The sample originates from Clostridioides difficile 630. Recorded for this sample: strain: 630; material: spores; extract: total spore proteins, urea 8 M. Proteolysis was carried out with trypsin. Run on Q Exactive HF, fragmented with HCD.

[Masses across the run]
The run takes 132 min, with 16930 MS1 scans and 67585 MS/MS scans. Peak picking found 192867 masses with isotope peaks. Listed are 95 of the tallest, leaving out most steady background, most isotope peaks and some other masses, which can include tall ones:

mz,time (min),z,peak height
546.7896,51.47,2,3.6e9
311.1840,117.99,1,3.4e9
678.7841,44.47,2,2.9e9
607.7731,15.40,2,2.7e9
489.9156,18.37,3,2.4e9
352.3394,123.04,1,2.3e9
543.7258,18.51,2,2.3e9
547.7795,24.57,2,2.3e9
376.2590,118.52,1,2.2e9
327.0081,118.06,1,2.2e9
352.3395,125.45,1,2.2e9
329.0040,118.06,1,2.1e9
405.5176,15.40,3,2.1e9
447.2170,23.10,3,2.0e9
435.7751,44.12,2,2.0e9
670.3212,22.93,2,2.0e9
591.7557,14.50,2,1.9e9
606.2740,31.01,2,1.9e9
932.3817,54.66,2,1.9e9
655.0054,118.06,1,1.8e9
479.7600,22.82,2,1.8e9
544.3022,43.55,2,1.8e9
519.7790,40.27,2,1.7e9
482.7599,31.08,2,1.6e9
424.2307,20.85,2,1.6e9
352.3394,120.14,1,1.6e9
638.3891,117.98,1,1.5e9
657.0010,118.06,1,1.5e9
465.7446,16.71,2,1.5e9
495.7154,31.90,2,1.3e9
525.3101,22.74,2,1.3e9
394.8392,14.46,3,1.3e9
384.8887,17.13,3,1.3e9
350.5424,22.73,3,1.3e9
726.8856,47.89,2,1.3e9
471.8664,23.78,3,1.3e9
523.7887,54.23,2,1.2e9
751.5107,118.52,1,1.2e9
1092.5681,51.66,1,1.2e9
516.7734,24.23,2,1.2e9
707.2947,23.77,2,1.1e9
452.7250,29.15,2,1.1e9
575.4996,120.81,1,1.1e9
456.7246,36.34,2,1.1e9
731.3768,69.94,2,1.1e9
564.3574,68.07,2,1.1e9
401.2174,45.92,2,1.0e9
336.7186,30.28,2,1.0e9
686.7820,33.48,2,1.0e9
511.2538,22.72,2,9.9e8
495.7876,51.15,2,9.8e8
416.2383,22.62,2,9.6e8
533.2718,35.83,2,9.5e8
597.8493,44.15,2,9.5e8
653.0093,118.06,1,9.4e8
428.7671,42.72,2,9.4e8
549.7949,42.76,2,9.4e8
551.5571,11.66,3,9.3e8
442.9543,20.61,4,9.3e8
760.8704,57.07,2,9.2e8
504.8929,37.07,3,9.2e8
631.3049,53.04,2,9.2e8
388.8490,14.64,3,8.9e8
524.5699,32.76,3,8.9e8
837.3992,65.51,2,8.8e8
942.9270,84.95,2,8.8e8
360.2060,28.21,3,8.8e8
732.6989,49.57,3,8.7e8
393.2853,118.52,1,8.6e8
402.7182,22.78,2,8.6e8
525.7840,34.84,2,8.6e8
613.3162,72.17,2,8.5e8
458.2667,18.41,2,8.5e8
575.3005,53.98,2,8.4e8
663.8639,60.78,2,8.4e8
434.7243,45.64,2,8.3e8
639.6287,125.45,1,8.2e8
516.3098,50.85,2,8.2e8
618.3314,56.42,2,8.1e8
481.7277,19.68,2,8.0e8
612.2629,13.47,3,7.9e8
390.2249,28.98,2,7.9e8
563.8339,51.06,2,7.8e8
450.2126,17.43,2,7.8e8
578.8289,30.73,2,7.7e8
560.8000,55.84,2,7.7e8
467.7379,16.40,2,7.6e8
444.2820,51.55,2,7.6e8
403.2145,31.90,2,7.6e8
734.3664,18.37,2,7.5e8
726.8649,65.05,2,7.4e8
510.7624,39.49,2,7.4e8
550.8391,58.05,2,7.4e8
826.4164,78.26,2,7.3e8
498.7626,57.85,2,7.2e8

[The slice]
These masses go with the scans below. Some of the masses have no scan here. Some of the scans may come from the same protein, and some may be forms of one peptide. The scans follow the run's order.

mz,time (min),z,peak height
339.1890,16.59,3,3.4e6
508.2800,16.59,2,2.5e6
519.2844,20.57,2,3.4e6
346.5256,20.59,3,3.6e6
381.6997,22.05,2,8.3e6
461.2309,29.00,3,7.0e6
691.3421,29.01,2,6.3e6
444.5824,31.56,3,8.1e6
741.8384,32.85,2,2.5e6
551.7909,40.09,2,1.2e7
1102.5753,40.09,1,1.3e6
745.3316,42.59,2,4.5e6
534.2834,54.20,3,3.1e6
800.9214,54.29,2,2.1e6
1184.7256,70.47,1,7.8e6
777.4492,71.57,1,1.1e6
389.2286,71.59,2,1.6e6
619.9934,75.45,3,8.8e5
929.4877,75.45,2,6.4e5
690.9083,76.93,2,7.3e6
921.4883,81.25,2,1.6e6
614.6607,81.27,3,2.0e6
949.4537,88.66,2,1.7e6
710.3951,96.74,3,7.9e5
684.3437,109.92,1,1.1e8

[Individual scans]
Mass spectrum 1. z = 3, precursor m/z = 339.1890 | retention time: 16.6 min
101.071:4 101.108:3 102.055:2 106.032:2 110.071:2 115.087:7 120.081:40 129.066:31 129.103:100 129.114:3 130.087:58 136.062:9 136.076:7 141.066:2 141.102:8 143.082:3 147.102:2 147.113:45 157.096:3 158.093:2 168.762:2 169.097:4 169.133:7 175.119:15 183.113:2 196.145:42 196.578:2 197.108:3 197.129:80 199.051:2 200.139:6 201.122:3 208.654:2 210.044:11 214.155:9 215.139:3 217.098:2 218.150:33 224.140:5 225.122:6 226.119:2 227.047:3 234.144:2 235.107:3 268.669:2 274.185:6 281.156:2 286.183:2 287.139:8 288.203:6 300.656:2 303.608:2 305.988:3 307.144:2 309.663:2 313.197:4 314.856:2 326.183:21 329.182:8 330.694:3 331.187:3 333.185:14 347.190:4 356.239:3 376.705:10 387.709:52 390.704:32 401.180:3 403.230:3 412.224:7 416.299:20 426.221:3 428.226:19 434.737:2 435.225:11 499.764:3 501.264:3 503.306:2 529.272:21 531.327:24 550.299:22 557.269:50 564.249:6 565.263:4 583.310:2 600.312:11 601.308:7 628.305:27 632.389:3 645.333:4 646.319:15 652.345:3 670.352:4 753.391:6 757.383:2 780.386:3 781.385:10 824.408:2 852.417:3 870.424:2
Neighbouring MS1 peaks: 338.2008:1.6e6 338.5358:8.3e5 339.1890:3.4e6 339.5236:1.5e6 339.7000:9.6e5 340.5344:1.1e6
Fragment assignments: y1 (147.113); y2 (218.150); y3 (347.190); y5++ (309.663); y7++ (387.709); b8++ (435.225); y1-H2O (129.103); y1-NH3 (130.087); y2-H2O (200.139); y2-NH3 (201.122); y3-H2O (329.182); y5-H2O (600.312); y5-H2O++ (300.656); y7-NH3 (757.383); b2-H2O (224.140); b2-NH3 (225.122); b3-H2O (281.156); b5-H2O++ (268.669); b6-NH3 (652.345); b6-H2O++ (326.183); b7-NH3 (781.385); b7-H2O++ (390.704); b8-NH3 (852.417); b8-H2O++ (426.221); a1 (101.071); a2 (214.155); p-H2O+++ (333.185); internal GVR (313.197); internal RDE (401.180); internal GVRD (428.226); imm(K) (101.108); imm(E) (102.055); imm(R) (129.114)
Putative IDs:
1. QIGVRDEAK [99%]
Source protein: YaaT-like protein involved in sporulation or related to DNA replication (CD630_35480, Q181E9)

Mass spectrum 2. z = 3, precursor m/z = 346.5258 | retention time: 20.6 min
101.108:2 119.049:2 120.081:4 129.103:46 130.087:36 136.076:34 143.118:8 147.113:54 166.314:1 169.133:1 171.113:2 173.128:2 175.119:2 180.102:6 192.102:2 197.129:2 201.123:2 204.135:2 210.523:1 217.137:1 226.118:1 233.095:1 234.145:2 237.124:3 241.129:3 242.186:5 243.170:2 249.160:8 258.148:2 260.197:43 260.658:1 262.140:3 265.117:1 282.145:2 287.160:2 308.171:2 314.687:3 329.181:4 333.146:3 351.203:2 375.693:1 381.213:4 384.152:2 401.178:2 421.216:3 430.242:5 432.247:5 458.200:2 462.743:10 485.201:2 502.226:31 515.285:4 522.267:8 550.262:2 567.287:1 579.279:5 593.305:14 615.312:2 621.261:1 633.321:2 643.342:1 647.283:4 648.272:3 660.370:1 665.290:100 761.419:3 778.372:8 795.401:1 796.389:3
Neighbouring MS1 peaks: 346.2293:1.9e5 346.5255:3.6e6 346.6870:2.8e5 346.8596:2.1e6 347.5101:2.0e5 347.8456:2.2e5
Fragment assignments: y1 (147.113); y2 (260.197); y5 (660.370); y6 (761.419); y6++ (381.213); y7++ (462.743); b6 (778.372); y1-H2O (129.103); y1-NH3 (130.087); y2-H2O (242.186); y2-NH3 (243.170); y5-NH3 (643.342); a2 (249.160); internal RED (401.178); internal TRED (502.226); internal YTRE (550.262); imm(K) (101.108); imm(Y) (136.076)
Putative IDs:
1. IYTREDIK [98%]
Source protein: YaaT-like protein involved in sporulation or related to DNA replication (CD630_35480, Q181E9)

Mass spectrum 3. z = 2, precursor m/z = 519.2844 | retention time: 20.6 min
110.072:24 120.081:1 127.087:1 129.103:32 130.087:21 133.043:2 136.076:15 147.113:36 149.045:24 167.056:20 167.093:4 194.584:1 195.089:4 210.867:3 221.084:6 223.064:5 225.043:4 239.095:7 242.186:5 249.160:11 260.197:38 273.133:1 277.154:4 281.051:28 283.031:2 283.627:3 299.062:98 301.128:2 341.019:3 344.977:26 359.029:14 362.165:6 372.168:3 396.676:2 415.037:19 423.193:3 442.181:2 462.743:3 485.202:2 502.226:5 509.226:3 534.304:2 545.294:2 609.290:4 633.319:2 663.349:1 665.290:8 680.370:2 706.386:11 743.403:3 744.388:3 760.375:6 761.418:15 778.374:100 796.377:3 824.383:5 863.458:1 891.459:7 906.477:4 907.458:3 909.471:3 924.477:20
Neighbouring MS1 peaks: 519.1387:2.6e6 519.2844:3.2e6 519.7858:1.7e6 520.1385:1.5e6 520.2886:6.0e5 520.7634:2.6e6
The same neutral mass as scan 2, in a different charge state and at about the same time. The peaks in common include scan 2's b6, y1, y2, y6 and y7++.
Fragment assignments: y1 (147.113); y2 (260.197); y6 (761.418); y7 (924.477); y7++ (462.743); b2 (277.154); b4 (534.304); b5 (663.349); b6 (778.374); b7 (891.459); y1-H2O (129.103); y1-NH3 (130.087); y2-H2O (242.186); y6-H2O (743.403); y6-NH3 (744.388); y7-H2O (906.477); y7-NH3 (907.458); a2 (249.160); a7 (863.458); internal TRED (502.226); imm(Y) (136.076)
Putative IDs:
1. IYTREDIK [99%]
Source protein: YaaT-like protein involved in sporulation or related to DNA replication (CD630_35480, Q181E9)

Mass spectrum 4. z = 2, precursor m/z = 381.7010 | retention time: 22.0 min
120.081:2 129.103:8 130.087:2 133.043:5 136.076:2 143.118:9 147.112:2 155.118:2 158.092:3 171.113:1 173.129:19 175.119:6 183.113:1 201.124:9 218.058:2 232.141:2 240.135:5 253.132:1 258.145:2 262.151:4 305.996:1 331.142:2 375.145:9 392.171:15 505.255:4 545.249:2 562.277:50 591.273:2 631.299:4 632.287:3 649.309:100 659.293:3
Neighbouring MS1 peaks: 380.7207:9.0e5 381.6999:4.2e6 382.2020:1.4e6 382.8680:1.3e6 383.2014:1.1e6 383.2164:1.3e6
Fragment assignments: y1 (175.119); y2 (232.141); y3 (392.171); y4 (505.255); y4++ (253.132); y5 (562.277); y6 (649.309); b2 (201.124); b3 (258.145); y1-NH3 (158.092); y3-NH3 (375.145); y5-NH3 (545.249); y6-H2O (631.299); y6-NH3 (632.287); b2-H2O (183.113); b3-H2O (240.135); a2 (173.129); internal GI-CO (143.118); internal GI (171.113); internal C[+57.0215]G (218.058); internal GIC[+57.0215] (331.142); imm(C(cam)) (133.043)
Putative IDs:
1. ISGIC[+57.0215]GR [99%]
Source protein: YaaT-like protein involved in sporulation or related to DNA replication (CD630_35480, Q181E9)

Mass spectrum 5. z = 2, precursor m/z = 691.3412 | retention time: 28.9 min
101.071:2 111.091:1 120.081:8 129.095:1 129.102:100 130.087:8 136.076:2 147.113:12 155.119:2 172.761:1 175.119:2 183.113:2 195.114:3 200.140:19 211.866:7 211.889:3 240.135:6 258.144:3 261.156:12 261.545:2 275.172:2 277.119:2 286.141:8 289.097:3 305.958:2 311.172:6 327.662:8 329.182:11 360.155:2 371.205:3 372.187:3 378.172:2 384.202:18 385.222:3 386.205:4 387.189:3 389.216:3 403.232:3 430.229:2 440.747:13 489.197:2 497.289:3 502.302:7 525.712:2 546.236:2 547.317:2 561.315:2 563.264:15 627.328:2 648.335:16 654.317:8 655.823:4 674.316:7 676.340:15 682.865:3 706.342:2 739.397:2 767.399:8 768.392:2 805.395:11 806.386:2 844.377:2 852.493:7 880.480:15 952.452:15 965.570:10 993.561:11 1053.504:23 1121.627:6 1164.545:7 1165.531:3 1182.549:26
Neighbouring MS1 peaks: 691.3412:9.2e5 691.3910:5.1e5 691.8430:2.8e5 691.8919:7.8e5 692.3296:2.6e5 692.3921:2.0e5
Fragment assignments: y1 (147.113); y2 (275.172); y3 (403.232); y4 (563.264); y5 (676.340); y6 (805.395); y7 (952.452); y8 (1053.504); y9 (1182.549); y10++ (655.823); b2 (200.140); b3 (329.182); b4 (430.229); b6 (706.342); y1-H2O (129.102); y1-NH3 (130.087); y2-NH3 (258.144); y3-H2O (385.222); y3-NH3 (386.205); y4-NH3 (546.236); y9-H2O (1164.545); y9-NH3 (1165.531); b2-NH3 (183.113); b3-H2O (311.172); imm(Q) (101.071); imm(F) (120.081)
Putative IDs:
1. AKETFELC[+57.0215]QQK [99%]
Source protein: YaaT-like protein involved in sporulation or related to DNA replication (CD630_35480, Q181E9)

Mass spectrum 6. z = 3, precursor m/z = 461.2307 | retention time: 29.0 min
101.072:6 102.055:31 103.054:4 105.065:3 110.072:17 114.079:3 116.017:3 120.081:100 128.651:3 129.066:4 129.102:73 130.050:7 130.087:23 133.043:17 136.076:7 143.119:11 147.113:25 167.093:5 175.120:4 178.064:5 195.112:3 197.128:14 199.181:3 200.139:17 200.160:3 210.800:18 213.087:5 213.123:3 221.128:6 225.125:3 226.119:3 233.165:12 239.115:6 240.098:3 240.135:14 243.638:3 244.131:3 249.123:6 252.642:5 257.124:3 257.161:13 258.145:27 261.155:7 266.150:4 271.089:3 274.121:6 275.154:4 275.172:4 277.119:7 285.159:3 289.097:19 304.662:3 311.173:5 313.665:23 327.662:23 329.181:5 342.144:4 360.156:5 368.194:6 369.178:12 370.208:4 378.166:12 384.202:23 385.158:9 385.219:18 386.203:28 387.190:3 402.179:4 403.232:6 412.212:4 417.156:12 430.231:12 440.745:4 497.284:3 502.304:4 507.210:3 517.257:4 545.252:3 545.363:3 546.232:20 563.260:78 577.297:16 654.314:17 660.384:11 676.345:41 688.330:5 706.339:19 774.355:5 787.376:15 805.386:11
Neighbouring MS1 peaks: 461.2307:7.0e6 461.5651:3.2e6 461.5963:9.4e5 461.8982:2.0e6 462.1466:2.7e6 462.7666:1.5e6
The same neutral mass as scan 5, at another charge and at about the same time. The peaks in common include scan 5's b4, b6, y1, y2, y3, y4, y5 and y6.
Fragment assignments: y1 (147.113); y2 (275.172); y3 (403.232); y4 (563.260); y5 (676.345); y6 (805.386); b2 (200.139); b3 (329.181); b4 (430.231); b5 (577.297); b6 (706.339); y1-H2O (129.102); y1-NH3 (130.087); y2-H2O (257.161); y2-NH3 (258.145); y3-H2O (385.219); y3-NH3 (386.203); y4-NH3 (546.232); y6-H2O (787.376); b3-H2O (311.173); b6-H2O (688.330); b9-H2O++ (545.252); internal TF-CO (221.128); internal TF (249.123); internal QQ (257.124); internal LC[+57.0215] (274.121); internal FE (277.119); internal C[+57.0215]Q (289.097); internal ETF-H2O (360.156); internal ETF (378.166); internal LC[+57.0215]Q (402.179); internal C[+57.0215]QQ (417.156); internal ETFE (507.210); imm(Q) (101.072); imm(E) (102.055); imm(F) (120.081); imm(C(cam)) (133.043)
Putative IDs:
1. AKETFELC[+57.0215]QQK [99%]
Source protein: YaaT-like protein involved in sporulation or related to DNA replication (CD630_35480, Q181E9)

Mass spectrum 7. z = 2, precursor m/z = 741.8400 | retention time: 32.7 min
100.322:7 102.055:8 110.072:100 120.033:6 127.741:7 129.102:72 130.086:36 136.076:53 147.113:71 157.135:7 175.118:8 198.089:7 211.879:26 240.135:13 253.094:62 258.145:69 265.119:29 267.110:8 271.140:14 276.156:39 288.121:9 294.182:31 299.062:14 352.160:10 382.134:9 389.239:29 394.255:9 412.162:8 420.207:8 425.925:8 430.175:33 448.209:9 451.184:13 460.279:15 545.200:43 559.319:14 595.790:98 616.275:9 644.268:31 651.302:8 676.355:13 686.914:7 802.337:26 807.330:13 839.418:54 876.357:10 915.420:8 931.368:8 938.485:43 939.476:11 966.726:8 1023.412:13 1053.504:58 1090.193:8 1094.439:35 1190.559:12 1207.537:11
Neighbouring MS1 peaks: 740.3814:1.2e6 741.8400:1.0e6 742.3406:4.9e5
Fragment assignments: y1 (147.113); y2 (276.156); y3 (389.239); y4 (460.279); y6 (676.355); y7 (839.418); y7++ (420.207); y8 (938.485); y9 (1053.504); y10 (1190.559); y10++ (595.790); b3 (430.175); b4 (545.200); b5 (644.268); b6 (807.330); b8 (1023.412); b9 (1094.439); b10 (1207.537); y1-H2O (129.102); y1-NH3 (130.086); y2-H2O (258.145); y11-H2O++ (651.302); b3-H2O (412.162); b7-H2O (876.357); a2 (265.119); a5 (616.275); internal HD (253.094); internal EH (267.110); internal SEA (288.121); internal HDV (352.160); internal EHD (382.134); internal YSEA (451.184); imm(E) (102.055); imm(H) (110.072); imm(Y) (136.076)
Putative IDs:
1. YEHDVYSEAIEK [99%]
Source protein: YaaT-like protein involved in sporulation or related to DNA replication (CD630_35480, Q181E9)

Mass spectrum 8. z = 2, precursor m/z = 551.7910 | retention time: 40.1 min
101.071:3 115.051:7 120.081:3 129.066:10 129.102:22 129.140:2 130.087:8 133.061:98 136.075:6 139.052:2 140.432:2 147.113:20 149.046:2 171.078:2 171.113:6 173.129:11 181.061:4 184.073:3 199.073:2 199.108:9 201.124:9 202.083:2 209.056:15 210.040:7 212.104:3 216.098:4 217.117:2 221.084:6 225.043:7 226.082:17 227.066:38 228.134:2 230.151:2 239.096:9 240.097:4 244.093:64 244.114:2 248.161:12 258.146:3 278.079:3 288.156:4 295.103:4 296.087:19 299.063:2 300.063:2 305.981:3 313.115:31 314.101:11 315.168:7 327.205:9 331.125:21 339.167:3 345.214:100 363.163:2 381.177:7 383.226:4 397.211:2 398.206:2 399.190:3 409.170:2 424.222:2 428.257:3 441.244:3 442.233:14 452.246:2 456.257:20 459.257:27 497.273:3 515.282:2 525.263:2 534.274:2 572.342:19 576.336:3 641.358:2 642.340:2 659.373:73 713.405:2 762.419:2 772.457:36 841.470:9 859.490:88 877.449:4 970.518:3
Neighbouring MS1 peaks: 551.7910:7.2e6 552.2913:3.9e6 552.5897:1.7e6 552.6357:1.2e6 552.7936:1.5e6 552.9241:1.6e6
Fragment assignments: y1 (147.113); y2 (248.161); y3 (345.214); y4 (459.257); y5 (572.342); y6 (659.373); y7 (772.457); y8 (859.490); b2 (244.093); b3 (331.125); y1-H2O (129.102); y1-NH3 (130.087); y2-H2O (230.151); y3-H2O (327.205); y4-H2O (441.244); y4-NH3 (442.233); y6-H2O (641.358); y9-NH3 (970.518); b2-H2O (226.082); b2-NH3 (227.066); b3-H2O (313.115); b3-NH3 (314.101); a2 (216.098); internal PT-CO (171.113); internal SL-CO (173.129); internal PT (199.108); internal SL (201.124); internal NP (212.104); internal LN (228.134); internal SLS (288.156); internal SLN (315.168); imm(Q) (101.071)
Putative IDs:
1. DQSLSLNPTK [99%]
Source protein: YaaT-like protein involved in sporulation or related to DNA replication (CD630_35480, Q181E9)

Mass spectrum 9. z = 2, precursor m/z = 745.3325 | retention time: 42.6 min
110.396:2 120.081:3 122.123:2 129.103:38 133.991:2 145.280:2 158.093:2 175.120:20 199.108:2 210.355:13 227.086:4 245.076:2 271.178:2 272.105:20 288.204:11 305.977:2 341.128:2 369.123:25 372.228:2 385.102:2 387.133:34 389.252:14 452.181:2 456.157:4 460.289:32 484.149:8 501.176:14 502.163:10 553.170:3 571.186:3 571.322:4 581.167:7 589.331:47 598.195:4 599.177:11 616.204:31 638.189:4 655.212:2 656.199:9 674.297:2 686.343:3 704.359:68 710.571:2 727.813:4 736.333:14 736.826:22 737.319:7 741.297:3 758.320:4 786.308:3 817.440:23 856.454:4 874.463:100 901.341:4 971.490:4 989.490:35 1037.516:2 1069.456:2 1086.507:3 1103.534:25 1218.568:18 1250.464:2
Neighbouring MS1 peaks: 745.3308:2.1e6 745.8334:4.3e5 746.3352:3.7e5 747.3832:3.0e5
Fragment assignments: y1 (175.120); y2 (288.204); y3 (389.252); y4 (460.289); y5 (589.331); y6 (704.359); y7 (817.440); y8 (874.463); y9 (989.490); y10 (1103.534); y11 (1218.568); b2 (272.105); b3 (387.133); b4 (501.176); b5 (616.204); b7 (786.308); b8 (901.341); y1-NH3 (158.093); y2-NH3 (271.178); y3-NH3 (372.228); y5-H2O (571.322); y6-H2O (686.343); y8-H2O (856.454); y9-H2O (971.490); y10-NH3 (1086.507); b3-H2O (369.123); b4-NH3 (484.149); b5-H2O (598.195); b5-NH3 (599.177); b6-H2O (655.212); b6-NH3 (656.199); a7 (758.320); p-H2O++ (736.333); p-NH3++ (736.826); internal DE (245.076)
Putative IDs:
1. C[+39.9949]KDNDGLDEATLR [75%]
Source protein: YaaT-like protein involved in sporulation or related to DNA replication (CD630_35480, Q181E9), if the peptide is right

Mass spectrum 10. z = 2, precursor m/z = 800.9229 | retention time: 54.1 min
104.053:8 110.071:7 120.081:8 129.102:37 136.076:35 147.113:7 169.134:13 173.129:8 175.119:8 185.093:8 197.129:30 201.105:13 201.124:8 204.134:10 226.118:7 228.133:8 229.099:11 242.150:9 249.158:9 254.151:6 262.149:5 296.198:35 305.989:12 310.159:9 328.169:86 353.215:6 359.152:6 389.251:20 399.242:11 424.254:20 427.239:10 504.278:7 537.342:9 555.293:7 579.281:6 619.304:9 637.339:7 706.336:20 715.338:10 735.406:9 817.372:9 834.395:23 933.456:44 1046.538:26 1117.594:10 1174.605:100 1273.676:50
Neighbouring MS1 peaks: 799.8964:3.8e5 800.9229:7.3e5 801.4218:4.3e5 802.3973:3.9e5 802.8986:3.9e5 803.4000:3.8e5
Fragment assignments: y1 (147.113); y2 (204.134); y4 (389.251); y5 (504.278); y6 (619.304); y7 (706.336); y8 (834.395); y9 (933.456); y10 (1046.538); y11 (1117.594); y12 (1174.605); y13 (1273.676); y13++ (637.339); y15++ (735.406); b2 (229.099); b3 (328.169); b4 (427.239); b6 (555.293); y1-H2O (129.102); y8-NH3 (817.372); b3-H2O (310.159); a2 (201.105); a4 (399.242); internal PV-CO (169.134); internal PV (197.129); internal VQ (228.133); internal GAL (242.150); internal PVV (296.198); internal PVVG (353.215); internal PVVGA (424.254); internal PVVGAL (537.342); imm(M) (104.053)
Putative IDs:
1. MPVVGALVQSDDGKGK [99%]
Source protein: YaaT-like protein involved in sporulation or related to DNA replication (CD630_35480, Q181E9)

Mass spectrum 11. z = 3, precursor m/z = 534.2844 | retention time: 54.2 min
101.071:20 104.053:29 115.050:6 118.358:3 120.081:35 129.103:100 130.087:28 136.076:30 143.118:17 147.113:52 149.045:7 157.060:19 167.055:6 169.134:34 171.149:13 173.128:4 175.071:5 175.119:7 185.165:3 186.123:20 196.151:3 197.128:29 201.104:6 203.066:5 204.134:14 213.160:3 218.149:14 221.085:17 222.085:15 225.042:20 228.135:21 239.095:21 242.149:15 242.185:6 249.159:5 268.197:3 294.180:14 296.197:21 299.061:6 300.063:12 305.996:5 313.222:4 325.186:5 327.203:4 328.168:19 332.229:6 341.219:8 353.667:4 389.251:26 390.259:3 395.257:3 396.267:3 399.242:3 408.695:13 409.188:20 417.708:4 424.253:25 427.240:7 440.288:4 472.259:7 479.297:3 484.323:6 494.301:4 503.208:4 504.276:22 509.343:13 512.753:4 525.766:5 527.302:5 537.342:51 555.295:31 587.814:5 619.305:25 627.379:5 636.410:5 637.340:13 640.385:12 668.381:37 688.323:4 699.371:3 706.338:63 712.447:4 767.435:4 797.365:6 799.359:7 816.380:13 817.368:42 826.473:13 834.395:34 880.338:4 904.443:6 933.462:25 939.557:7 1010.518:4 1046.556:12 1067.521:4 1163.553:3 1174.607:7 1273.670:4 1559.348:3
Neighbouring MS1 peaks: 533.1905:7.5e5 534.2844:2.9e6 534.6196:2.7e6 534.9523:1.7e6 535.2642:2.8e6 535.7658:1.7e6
The same neutral mass as scan 10, in a different charge state and at about the same time. Recurring here: that scan's y6, y7, y8, y9, y10, y12, y13 and y13++.
Fragment assignments: y1 (147.113); y2 (204.134); y3 (332.229); y4 (389.251); y5 (504.276); y6 (619.305); y7 (706.338); y7++ (353.667); y8 (834.395); y9 (933.462); y10 (1046.556); y12 (1174.607); y12++ (587.814); y13 (1273.670); y13++ (637.340); b3 (328.168); b4 (427.240); b6 (555.295); b7 (668.381); y1-H2O (129.103); y1-NH3 (130.087); y2-H2O (186.123); y7-H2O (688.323); y8-H2O (816.380); y8-NH3 (817.368); y8-H2O++ (408.695); y8-NH3++ (409.188); a2 (201.104); a4 (399.242); a6 (527.302); a7 (640.385); internal PV-CO (169.134); internal SD-CO (175.071); internal LV-CO (185.165); internal PV (197.128); internal SD (203.066); internal LV (213.160); internal VQ (228.135); internal GAL (242.149); internal PVV (296.197); internal VVGA (327.203); internal LVQ (341.219); internal PVVGA (424.253); internal PVVGAL (537.342); imm(Q) (101.071); imm(M) (104.053)
Putative IDs:
1. MPVVGALVQSDDGKGK [99%]
Source protein: YaaT-like protein involved in sporulation or related to DNA replication (CD630_35480, Q181E9)

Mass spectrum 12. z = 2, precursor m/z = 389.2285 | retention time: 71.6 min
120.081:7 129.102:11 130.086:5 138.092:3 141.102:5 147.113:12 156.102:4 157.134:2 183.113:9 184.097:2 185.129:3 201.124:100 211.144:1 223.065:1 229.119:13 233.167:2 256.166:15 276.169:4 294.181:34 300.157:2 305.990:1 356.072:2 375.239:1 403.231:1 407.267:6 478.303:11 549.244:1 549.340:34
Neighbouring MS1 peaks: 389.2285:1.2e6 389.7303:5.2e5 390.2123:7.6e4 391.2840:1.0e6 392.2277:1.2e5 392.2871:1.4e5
Fragment assignments: y1 (147.113); y2 (294.181); y3 (407.267); y4 (478.303); y5 (549.340); b2 (229.119); b3 (300.157); y1-H2O (129.102); y1-NH3 (130.086); y2-H2O (276.169); a2 (201.124); internal LA-CO (157.134); internal LA (185.129); internal LAA (256.166); imm(F) (120.081)
Putative IDs:
1. DLAAIFK [99%]
Source protein: YaaT-like protein involved in sporulation or related to DNA replication (CD630_35480, Q181E9)

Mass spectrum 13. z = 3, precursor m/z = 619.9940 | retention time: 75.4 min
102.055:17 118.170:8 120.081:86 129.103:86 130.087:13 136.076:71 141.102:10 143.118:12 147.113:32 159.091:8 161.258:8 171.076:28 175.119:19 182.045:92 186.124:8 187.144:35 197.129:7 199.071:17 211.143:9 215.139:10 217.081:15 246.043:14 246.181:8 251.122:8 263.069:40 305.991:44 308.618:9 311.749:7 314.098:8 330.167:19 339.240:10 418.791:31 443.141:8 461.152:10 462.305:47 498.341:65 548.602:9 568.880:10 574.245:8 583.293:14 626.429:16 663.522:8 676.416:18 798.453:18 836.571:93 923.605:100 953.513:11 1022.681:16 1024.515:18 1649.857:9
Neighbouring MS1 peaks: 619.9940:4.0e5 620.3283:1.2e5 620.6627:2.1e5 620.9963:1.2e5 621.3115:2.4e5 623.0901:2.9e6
Fragment assignments: y1 (175.119); y4 (498.341); y5 (626.429); y7 (836.571); y7++ (418.791); y8 (923.605); y8++ (462.305); y9 (1022.681); y12++ (676.416); y14++ (798.453); b2 (263.069); b2-CH4SO (199.071); b3-CH4SO (314.098); b4-CH4SO (443.141); internal SEL (330.167); internal PLK (339.240); internal DESE (461.152); imm(E) (102.055)
Putative IDs:
1. DM[+15.9949]DESELVSPLKPIIR [99%]
Source protein: YaaT-like protein involved in sporulation or related to DNA replication (CD630_35480, Q181E9)

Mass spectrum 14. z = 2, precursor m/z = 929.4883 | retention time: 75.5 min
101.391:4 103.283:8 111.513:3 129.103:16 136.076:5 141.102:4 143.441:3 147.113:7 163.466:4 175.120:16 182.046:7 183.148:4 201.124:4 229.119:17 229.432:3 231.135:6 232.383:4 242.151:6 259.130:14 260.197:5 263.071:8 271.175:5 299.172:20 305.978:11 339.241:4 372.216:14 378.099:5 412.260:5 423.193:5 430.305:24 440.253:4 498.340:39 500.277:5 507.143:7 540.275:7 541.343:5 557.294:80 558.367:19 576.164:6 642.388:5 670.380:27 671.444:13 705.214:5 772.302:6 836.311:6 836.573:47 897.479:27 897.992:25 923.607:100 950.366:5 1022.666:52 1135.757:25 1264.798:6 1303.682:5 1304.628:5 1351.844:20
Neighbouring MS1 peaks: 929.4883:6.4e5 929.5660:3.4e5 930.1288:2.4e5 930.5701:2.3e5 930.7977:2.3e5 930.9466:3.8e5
Same neutral mass as scan 13, in a different charge state and at about the same time. Recurring here: scan 13's b2, y1, y4, y7, y8 and y9.
Fragment assignments: y1 (175.120); y4 (498.340); y7 (836.573); y8 (923.607); y9 (1022.666); y10 (1135.757); y11 (1264.798); y12 (1351.844); b2 (263.071); b3 (378.099); b4 (507.143); b7 (836.311); y2-NH3 (271.175); b5-H2O (576.164); b6-H2O (705.214); b7-CH4SO (772.302); internal PLK (339.241)
Putative IDs:
1. DM[+15.9949]DESELVSPLKPIIR [99%]
Source protein: YaaT-like protein involved in sporulation or related to DNA replication (CD630_35480, Q181E9)

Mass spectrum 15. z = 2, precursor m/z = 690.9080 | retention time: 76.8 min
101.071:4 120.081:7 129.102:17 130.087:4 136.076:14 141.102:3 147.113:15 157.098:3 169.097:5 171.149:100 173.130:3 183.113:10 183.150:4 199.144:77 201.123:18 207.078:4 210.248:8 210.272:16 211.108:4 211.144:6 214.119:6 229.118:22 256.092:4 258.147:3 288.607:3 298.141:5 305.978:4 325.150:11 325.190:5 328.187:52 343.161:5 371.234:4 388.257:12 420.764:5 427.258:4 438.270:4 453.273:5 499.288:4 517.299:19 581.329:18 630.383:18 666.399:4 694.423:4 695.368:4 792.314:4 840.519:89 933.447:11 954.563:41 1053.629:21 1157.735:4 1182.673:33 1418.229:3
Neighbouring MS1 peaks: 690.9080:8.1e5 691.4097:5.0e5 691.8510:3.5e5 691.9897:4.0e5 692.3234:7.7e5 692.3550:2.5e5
Fragment assignments: y1 (147.113); y3 (388.257); y4 (517.299); y5 (630.383); y7 (840.519); y7++ (420.764); y8 (954.563); y9 (1053.629); y10 (1182.673); b2 (199.144); b3 (328.187); b4 (427.258); y1-H2O (129.102); y1-NH3 (130.087); y4-H2O (499.288); a2 (171.149); internal PL-CO (183.150); internal VE-CO (201.123); internal VE-H2O (211.108); internal PL (211.144); internal VN (214.119); internal VE (229.118); internal EVN-H2O (325.150); internal NPL (325.190); internal EVN (343.161); internal NPLL (438.270); internal PLLE (453.273); internal PLLEQ (581.329); imm(Q) (101.071)
Putative IDs:
1. VVEVNPLLEQIK [99%]
Source protein: YaaT-like protein involved in sporulation or related to DNA replication (CD630_35480, Q181E9)

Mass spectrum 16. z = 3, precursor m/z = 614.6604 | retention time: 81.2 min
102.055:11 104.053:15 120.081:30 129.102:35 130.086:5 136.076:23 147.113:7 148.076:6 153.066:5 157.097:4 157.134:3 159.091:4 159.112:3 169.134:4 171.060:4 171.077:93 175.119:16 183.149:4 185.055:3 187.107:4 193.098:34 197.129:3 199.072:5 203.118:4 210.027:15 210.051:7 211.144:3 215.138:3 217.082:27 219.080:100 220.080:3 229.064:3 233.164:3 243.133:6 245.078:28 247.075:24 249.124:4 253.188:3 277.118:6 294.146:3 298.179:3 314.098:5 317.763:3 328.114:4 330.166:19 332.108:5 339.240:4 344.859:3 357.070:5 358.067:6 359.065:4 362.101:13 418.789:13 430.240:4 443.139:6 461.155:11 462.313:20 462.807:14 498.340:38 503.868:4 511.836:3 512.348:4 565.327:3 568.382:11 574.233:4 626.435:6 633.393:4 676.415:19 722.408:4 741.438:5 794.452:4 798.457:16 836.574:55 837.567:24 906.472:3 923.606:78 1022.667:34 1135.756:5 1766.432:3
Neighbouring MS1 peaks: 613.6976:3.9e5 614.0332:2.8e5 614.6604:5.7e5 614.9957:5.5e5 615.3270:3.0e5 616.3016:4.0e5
Against scan 13, the neutral mass is about 16.00 Da lighter. Recurring here: scan 13's y5, y7, y7++, y8, y8++, y9, y12++ and y14++. Shifted by that mass: scan 13's b2 to 247.075.
Fragment assignments: y1 (175.119); y4 (498.340); y5 (626.435); y7 (836.574); y7++ (418.789); y8 (923.606); y8++ (462.313); y9 (1022.667); y9++ (511.836); y10 (1135.756); y10++ (568.382); y12++ (676.415); y14++ (798.457); b2 (247.075); b3 (362.101); b2-H2O (229.064); a2 (219.080); internal VS-CO (159.112); internal PL-CO (183.149); internal VS (187.107); internal ES-H2O (199.072); internal PL (211.144); internal EL-CO (215.138); internal ES (217.082); internal EL (243.133); internal DE (245.078); internal SPL (298.179); internal DES-H2O (314.098); internal SEL (330.166); internal DES (332.108); internal PLK (339.240); internal DESE (461.155); imm(E) (102.055); imm(M) (104.053)
Putative IDs:
1. DMDESELVSPLKPIIR [99%]
Source protein: YaaT-like protein involved in sporulation or related to DNA replication (CD630_35480, Q181E9)

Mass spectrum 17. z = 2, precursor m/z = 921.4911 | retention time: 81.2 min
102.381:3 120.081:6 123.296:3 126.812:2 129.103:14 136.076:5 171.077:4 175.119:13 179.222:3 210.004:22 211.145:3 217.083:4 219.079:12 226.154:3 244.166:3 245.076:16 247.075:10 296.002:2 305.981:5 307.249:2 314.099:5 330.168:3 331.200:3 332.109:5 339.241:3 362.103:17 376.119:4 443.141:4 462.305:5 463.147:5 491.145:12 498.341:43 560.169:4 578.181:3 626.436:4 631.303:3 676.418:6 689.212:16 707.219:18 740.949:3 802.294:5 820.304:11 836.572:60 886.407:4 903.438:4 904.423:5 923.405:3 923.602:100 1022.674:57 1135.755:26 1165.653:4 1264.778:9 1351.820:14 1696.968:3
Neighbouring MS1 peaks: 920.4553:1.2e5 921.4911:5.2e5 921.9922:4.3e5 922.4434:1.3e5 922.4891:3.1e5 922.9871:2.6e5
Same neutral mass as scan 16, in a different charge state and at about the same time. Shared peaks include that scan's y4, y5, y7, y8, y8++, y9, y10 and y12++.
Fragment assignments: y1 (175.119); y4 (498.341); y5 (626.436); y7 (836.572); y8 (923.602); y8++ (462.305); y9 (1022.674); y10 (1135.755); y12 (1351.820); y12++ (676.418); b2 (247.075); b3 (362.103); b4 (491.145); b5 (578.181); b6 (707.219); b7 (820.304); b5-H2O (560.169); b6-H2O (689.212); b7-H2O (802.294); a2 (219.079); a4 (463.147); internal PL (211.145); internal ES (217.083); internal KP (226.154); internal DE (245.076); internal DES-H2O (314.099); internal SEL (330.168); internal DES (332.109); internal PLK (339.241); internal MDE (376.119)
Putative IDs:
1. DMDESELVSPLKPIIR [99%]
Source protein: YaaT-like protein involved in sporulation or related to DNA replication (CD630_35480, Q181E9)

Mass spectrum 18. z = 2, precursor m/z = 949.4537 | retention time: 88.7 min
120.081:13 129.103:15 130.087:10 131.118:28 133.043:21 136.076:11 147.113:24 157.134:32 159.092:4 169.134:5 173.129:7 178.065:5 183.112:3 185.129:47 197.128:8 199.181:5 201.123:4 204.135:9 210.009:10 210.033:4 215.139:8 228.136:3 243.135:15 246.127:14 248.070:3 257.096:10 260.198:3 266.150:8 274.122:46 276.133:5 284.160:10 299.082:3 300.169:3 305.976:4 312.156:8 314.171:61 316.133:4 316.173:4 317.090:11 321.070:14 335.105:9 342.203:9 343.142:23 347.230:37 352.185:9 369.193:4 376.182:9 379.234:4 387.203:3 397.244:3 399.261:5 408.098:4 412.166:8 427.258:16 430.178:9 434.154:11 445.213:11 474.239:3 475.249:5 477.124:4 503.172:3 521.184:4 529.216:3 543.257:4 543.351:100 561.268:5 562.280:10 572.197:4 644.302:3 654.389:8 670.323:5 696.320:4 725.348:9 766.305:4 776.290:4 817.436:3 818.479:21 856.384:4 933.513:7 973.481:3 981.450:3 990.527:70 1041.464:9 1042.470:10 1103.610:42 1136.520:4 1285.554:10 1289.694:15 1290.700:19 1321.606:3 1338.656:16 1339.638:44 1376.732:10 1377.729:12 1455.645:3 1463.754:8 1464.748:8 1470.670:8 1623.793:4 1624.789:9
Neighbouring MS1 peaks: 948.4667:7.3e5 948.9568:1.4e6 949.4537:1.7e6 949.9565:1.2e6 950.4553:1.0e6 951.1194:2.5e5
Fragment assignments: y1 (147.113); y2 (260.198); y3 (347.230); y5 (543.351); y7 (818.479); y8 (933.513); y9 (990.527); y10 (1103.610); y11 (1289.694); y12 (1376.732); y13 (1463.754); y14 (1623.793); b2 (274.122); b3 (434.154); b4 (521.184); y1-H2O (129.103); y1-NH3 (130.087); y6-NH3 (654.389); b4-H2O (503.172); b6-H2O (776.290); a2 (246.127); internal PVS-H2O (266.150); internal PVS (284.160); internal C[+57.0215]SS-H2O (317.090); internal C[+57.0215]SS (335.105); internal SWL-H2O (369.193); internal SWL (387.203); internal PVSI (397.244); internal C[+57.0215]C[+57.0215]S (408.098); internal SSWL (474.239); imm(F) (120.081); imm(C(cam)) (133.043); imm(W) (159.092); y11 13C (1290.700); y12 13C (1377.729); y13 13C (1464.748); y14 13C (1624.789)
Putative IDs:
1. LC[+57.0215]C[+57.0215]SSWLGDFQPVSIK via the M+1 peak [99%]
Source protein: YaaT-like protein involved in sporulation or related to DNA replication (CD630_35480, Q181E9)

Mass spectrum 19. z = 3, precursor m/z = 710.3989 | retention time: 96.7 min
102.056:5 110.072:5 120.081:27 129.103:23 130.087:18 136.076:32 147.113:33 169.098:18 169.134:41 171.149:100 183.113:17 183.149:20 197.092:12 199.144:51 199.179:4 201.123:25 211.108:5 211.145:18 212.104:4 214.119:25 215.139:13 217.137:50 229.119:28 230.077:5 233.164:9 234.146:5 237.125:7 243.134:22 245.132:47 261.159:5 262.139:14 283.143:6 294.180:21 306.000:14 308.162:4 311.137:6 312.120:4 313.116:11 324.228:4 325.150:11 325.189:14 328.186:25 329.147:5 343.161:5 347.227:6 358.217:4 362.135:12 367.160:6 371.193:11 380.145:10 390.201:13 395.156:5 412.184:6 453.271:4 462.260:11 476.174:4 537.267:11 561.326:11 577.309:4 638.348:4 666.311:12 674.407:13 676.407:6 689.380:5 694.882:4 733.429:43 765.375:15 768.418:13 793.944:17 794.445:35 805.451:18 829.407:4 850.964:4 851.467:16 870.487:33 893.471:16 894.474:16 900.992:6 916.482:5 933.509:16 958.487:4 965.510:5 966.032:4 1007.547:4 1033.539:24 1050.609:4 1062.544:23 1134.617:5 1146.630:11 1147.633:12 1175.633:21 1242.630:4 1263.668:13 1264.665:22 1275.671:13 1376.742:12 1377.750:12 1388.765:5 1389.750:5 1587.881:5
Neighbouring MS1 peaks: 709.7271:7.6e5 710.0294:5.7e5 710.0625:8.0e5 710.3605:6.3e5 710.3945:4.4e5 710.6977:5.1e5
Fragment assignments: y1 (147.113); y2 (262.139); y3 (390.201); y4 (537.267); y5 (666.311); y6 (765.375); y7 (893.471); y9 (1134.617); y10 (1263.668); y11 (1376.742); y13++ (793.944); y14++ (850.964); b2 (199.144); b3 (328.186); b6 (638.348); y1-H2O (129.103); y1-NH3 (130.087); y5-NH3++ (325.150); b7-H2O (733.429); a2 (171.149); internal PLL (324.228); internal NPL (325.189); internal EVN (343.161); internal LEQ (371.193); internal PLLE (453.271); imm(E) (102.056); imm(F) (120.081); y13++ 13C (794.445); y14++ 13C (851.467); y7 13C (894.474); y10 13C (1264.665); y11 13C (1377.750)
Putative IDs:
1. VVEVNPLLEQIKVEFQDK via the M+2 peak [70%]
2. VVEVN[+0.9840]PLLEQIKVEFQDK via the M+1 peak [25%]
Source protein: YaaT-like protein involved in sporulation or related to DNA replication (CD630_35480, Q181E9)

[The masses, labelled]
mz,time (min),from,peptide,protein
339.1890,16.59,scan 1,QIGVRDEAK,YaaT-like protein involved in sporulation or related to DNA replication (Q181E9)
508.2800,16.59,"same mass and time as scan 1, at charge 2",QIGVRDEAK,YaaT-like protein involved in sporulation or related to DNA replication (Q181E9)
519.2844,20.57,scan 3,IYTREDIK,YaaT-like protein involved in sporulation or related to DNA replication (Q181E9)
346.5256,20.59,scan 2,IYTREDIK,YaaT-like protein involved in sporulation or related to DNA replication (Q181E9)
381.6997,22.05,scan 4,ISGIC[+57.0215]GR,YaaT-like protein involved in sporulation or related to DNA replication (Q181E9)
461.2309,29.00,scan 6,AKETFELC[+57.0215]QQK,YaaT-like protein involved in sporulation or related to DNA replication (Q181E9)
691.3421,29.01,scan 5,AKETFELC[+57.0215]QQK,YaaT-like protein involved in sporulation or related to DNA replication (Q181E9)
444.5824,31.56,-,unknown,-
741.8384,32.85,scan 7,YEHDVYSEAIEK,YaaT-like protein involved in sporulation or related to DNA replication (Q181E9)
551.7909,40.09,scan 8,DQSLSLNPTK,YaaT-like protein involved in sporulation or related to DNA replication (Q181E9)
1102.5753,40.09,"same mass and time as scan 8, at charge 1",DQSLSLNPTK,YaaT-like protein involved in sporulation or related to DNA replication (Q181E9)
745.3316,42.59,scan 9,C[+39.9949]KDNDGLDEATLR (uncertain),"YaaT-like protein involved in sporulation or related to DNA replication (Q181E9), if the peptide is right"
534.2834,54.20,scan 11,MPVVGALVQSDDGKGK,YaaT-like protein involved in sporulation or related to DNA replication (Q181E9)
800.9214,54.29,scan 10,MPVVGALVQSDDGKGK,YaaT-like protein involved in sporulation or related to DNA replication (Q181E9)
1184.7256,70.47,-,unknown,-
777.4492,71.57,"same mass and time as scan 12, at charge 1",DLAAIFK,YaaT-like protein involved in sporulation or related to DNA replication (Q181E9)
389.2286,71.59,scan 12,DLAAIFK,YaaT-like protein involved in sporulation or related to DNA replication (Q181E9)
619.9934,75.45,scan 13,DM[+15.9949]DESELVSPLKPIIR,YaaT-like protein involved in sporulation or related to DNA replication (Q181E9)
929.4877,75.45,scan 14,DM[+15.9949]DESELVSPLKPIIR,YaaT-like protein involved in sporulation or related to DNA replication (Q181E9)
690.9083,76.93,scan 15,VVEVNPLLEQIK,YaaT-like protein involved in sporulation or related to DNA replication (Q181E9)
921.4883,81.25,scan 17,DMDESELVSPLKPIIR,YaaT-like protein involved in sporulation or related to DNA replication (Q181E9)
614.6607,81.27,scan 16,DMDESELVSPLKPIIR,YaaT-like protein involved in sporulation or related to DNA replication (Q181E9)
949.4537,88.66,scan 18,LC[+57.0215]C[+57.0215]SSWLGDFQPVSIK via the M+1 peak,YaaT-like protein involved in sporulation or related to DNA replication (Q181E9)
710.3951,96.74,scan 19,VVEVNPLLEQIKVEFQDK via the M+2 peak (uncertain),YaaT-like protein involved in sporulation or related to DNA replication (Q181E9)
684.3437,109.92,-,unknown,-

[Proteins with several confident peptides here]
- Scans 1, 2, 3, 4, 5, 6, 7, 8, 10, 11, 12, 13, 14, 15, 16, 17, 18 and 19: 12 peptides of YaaT-like protein involved in sporulation or related to DNA replication (CD630_35480, Q181E9). These scans cover residues 50-65, 82-92, 132-138, 145-153, 165-180, 184-200, 207-252 and 256-263 of its 297 residues. Scan 9 may belong here too.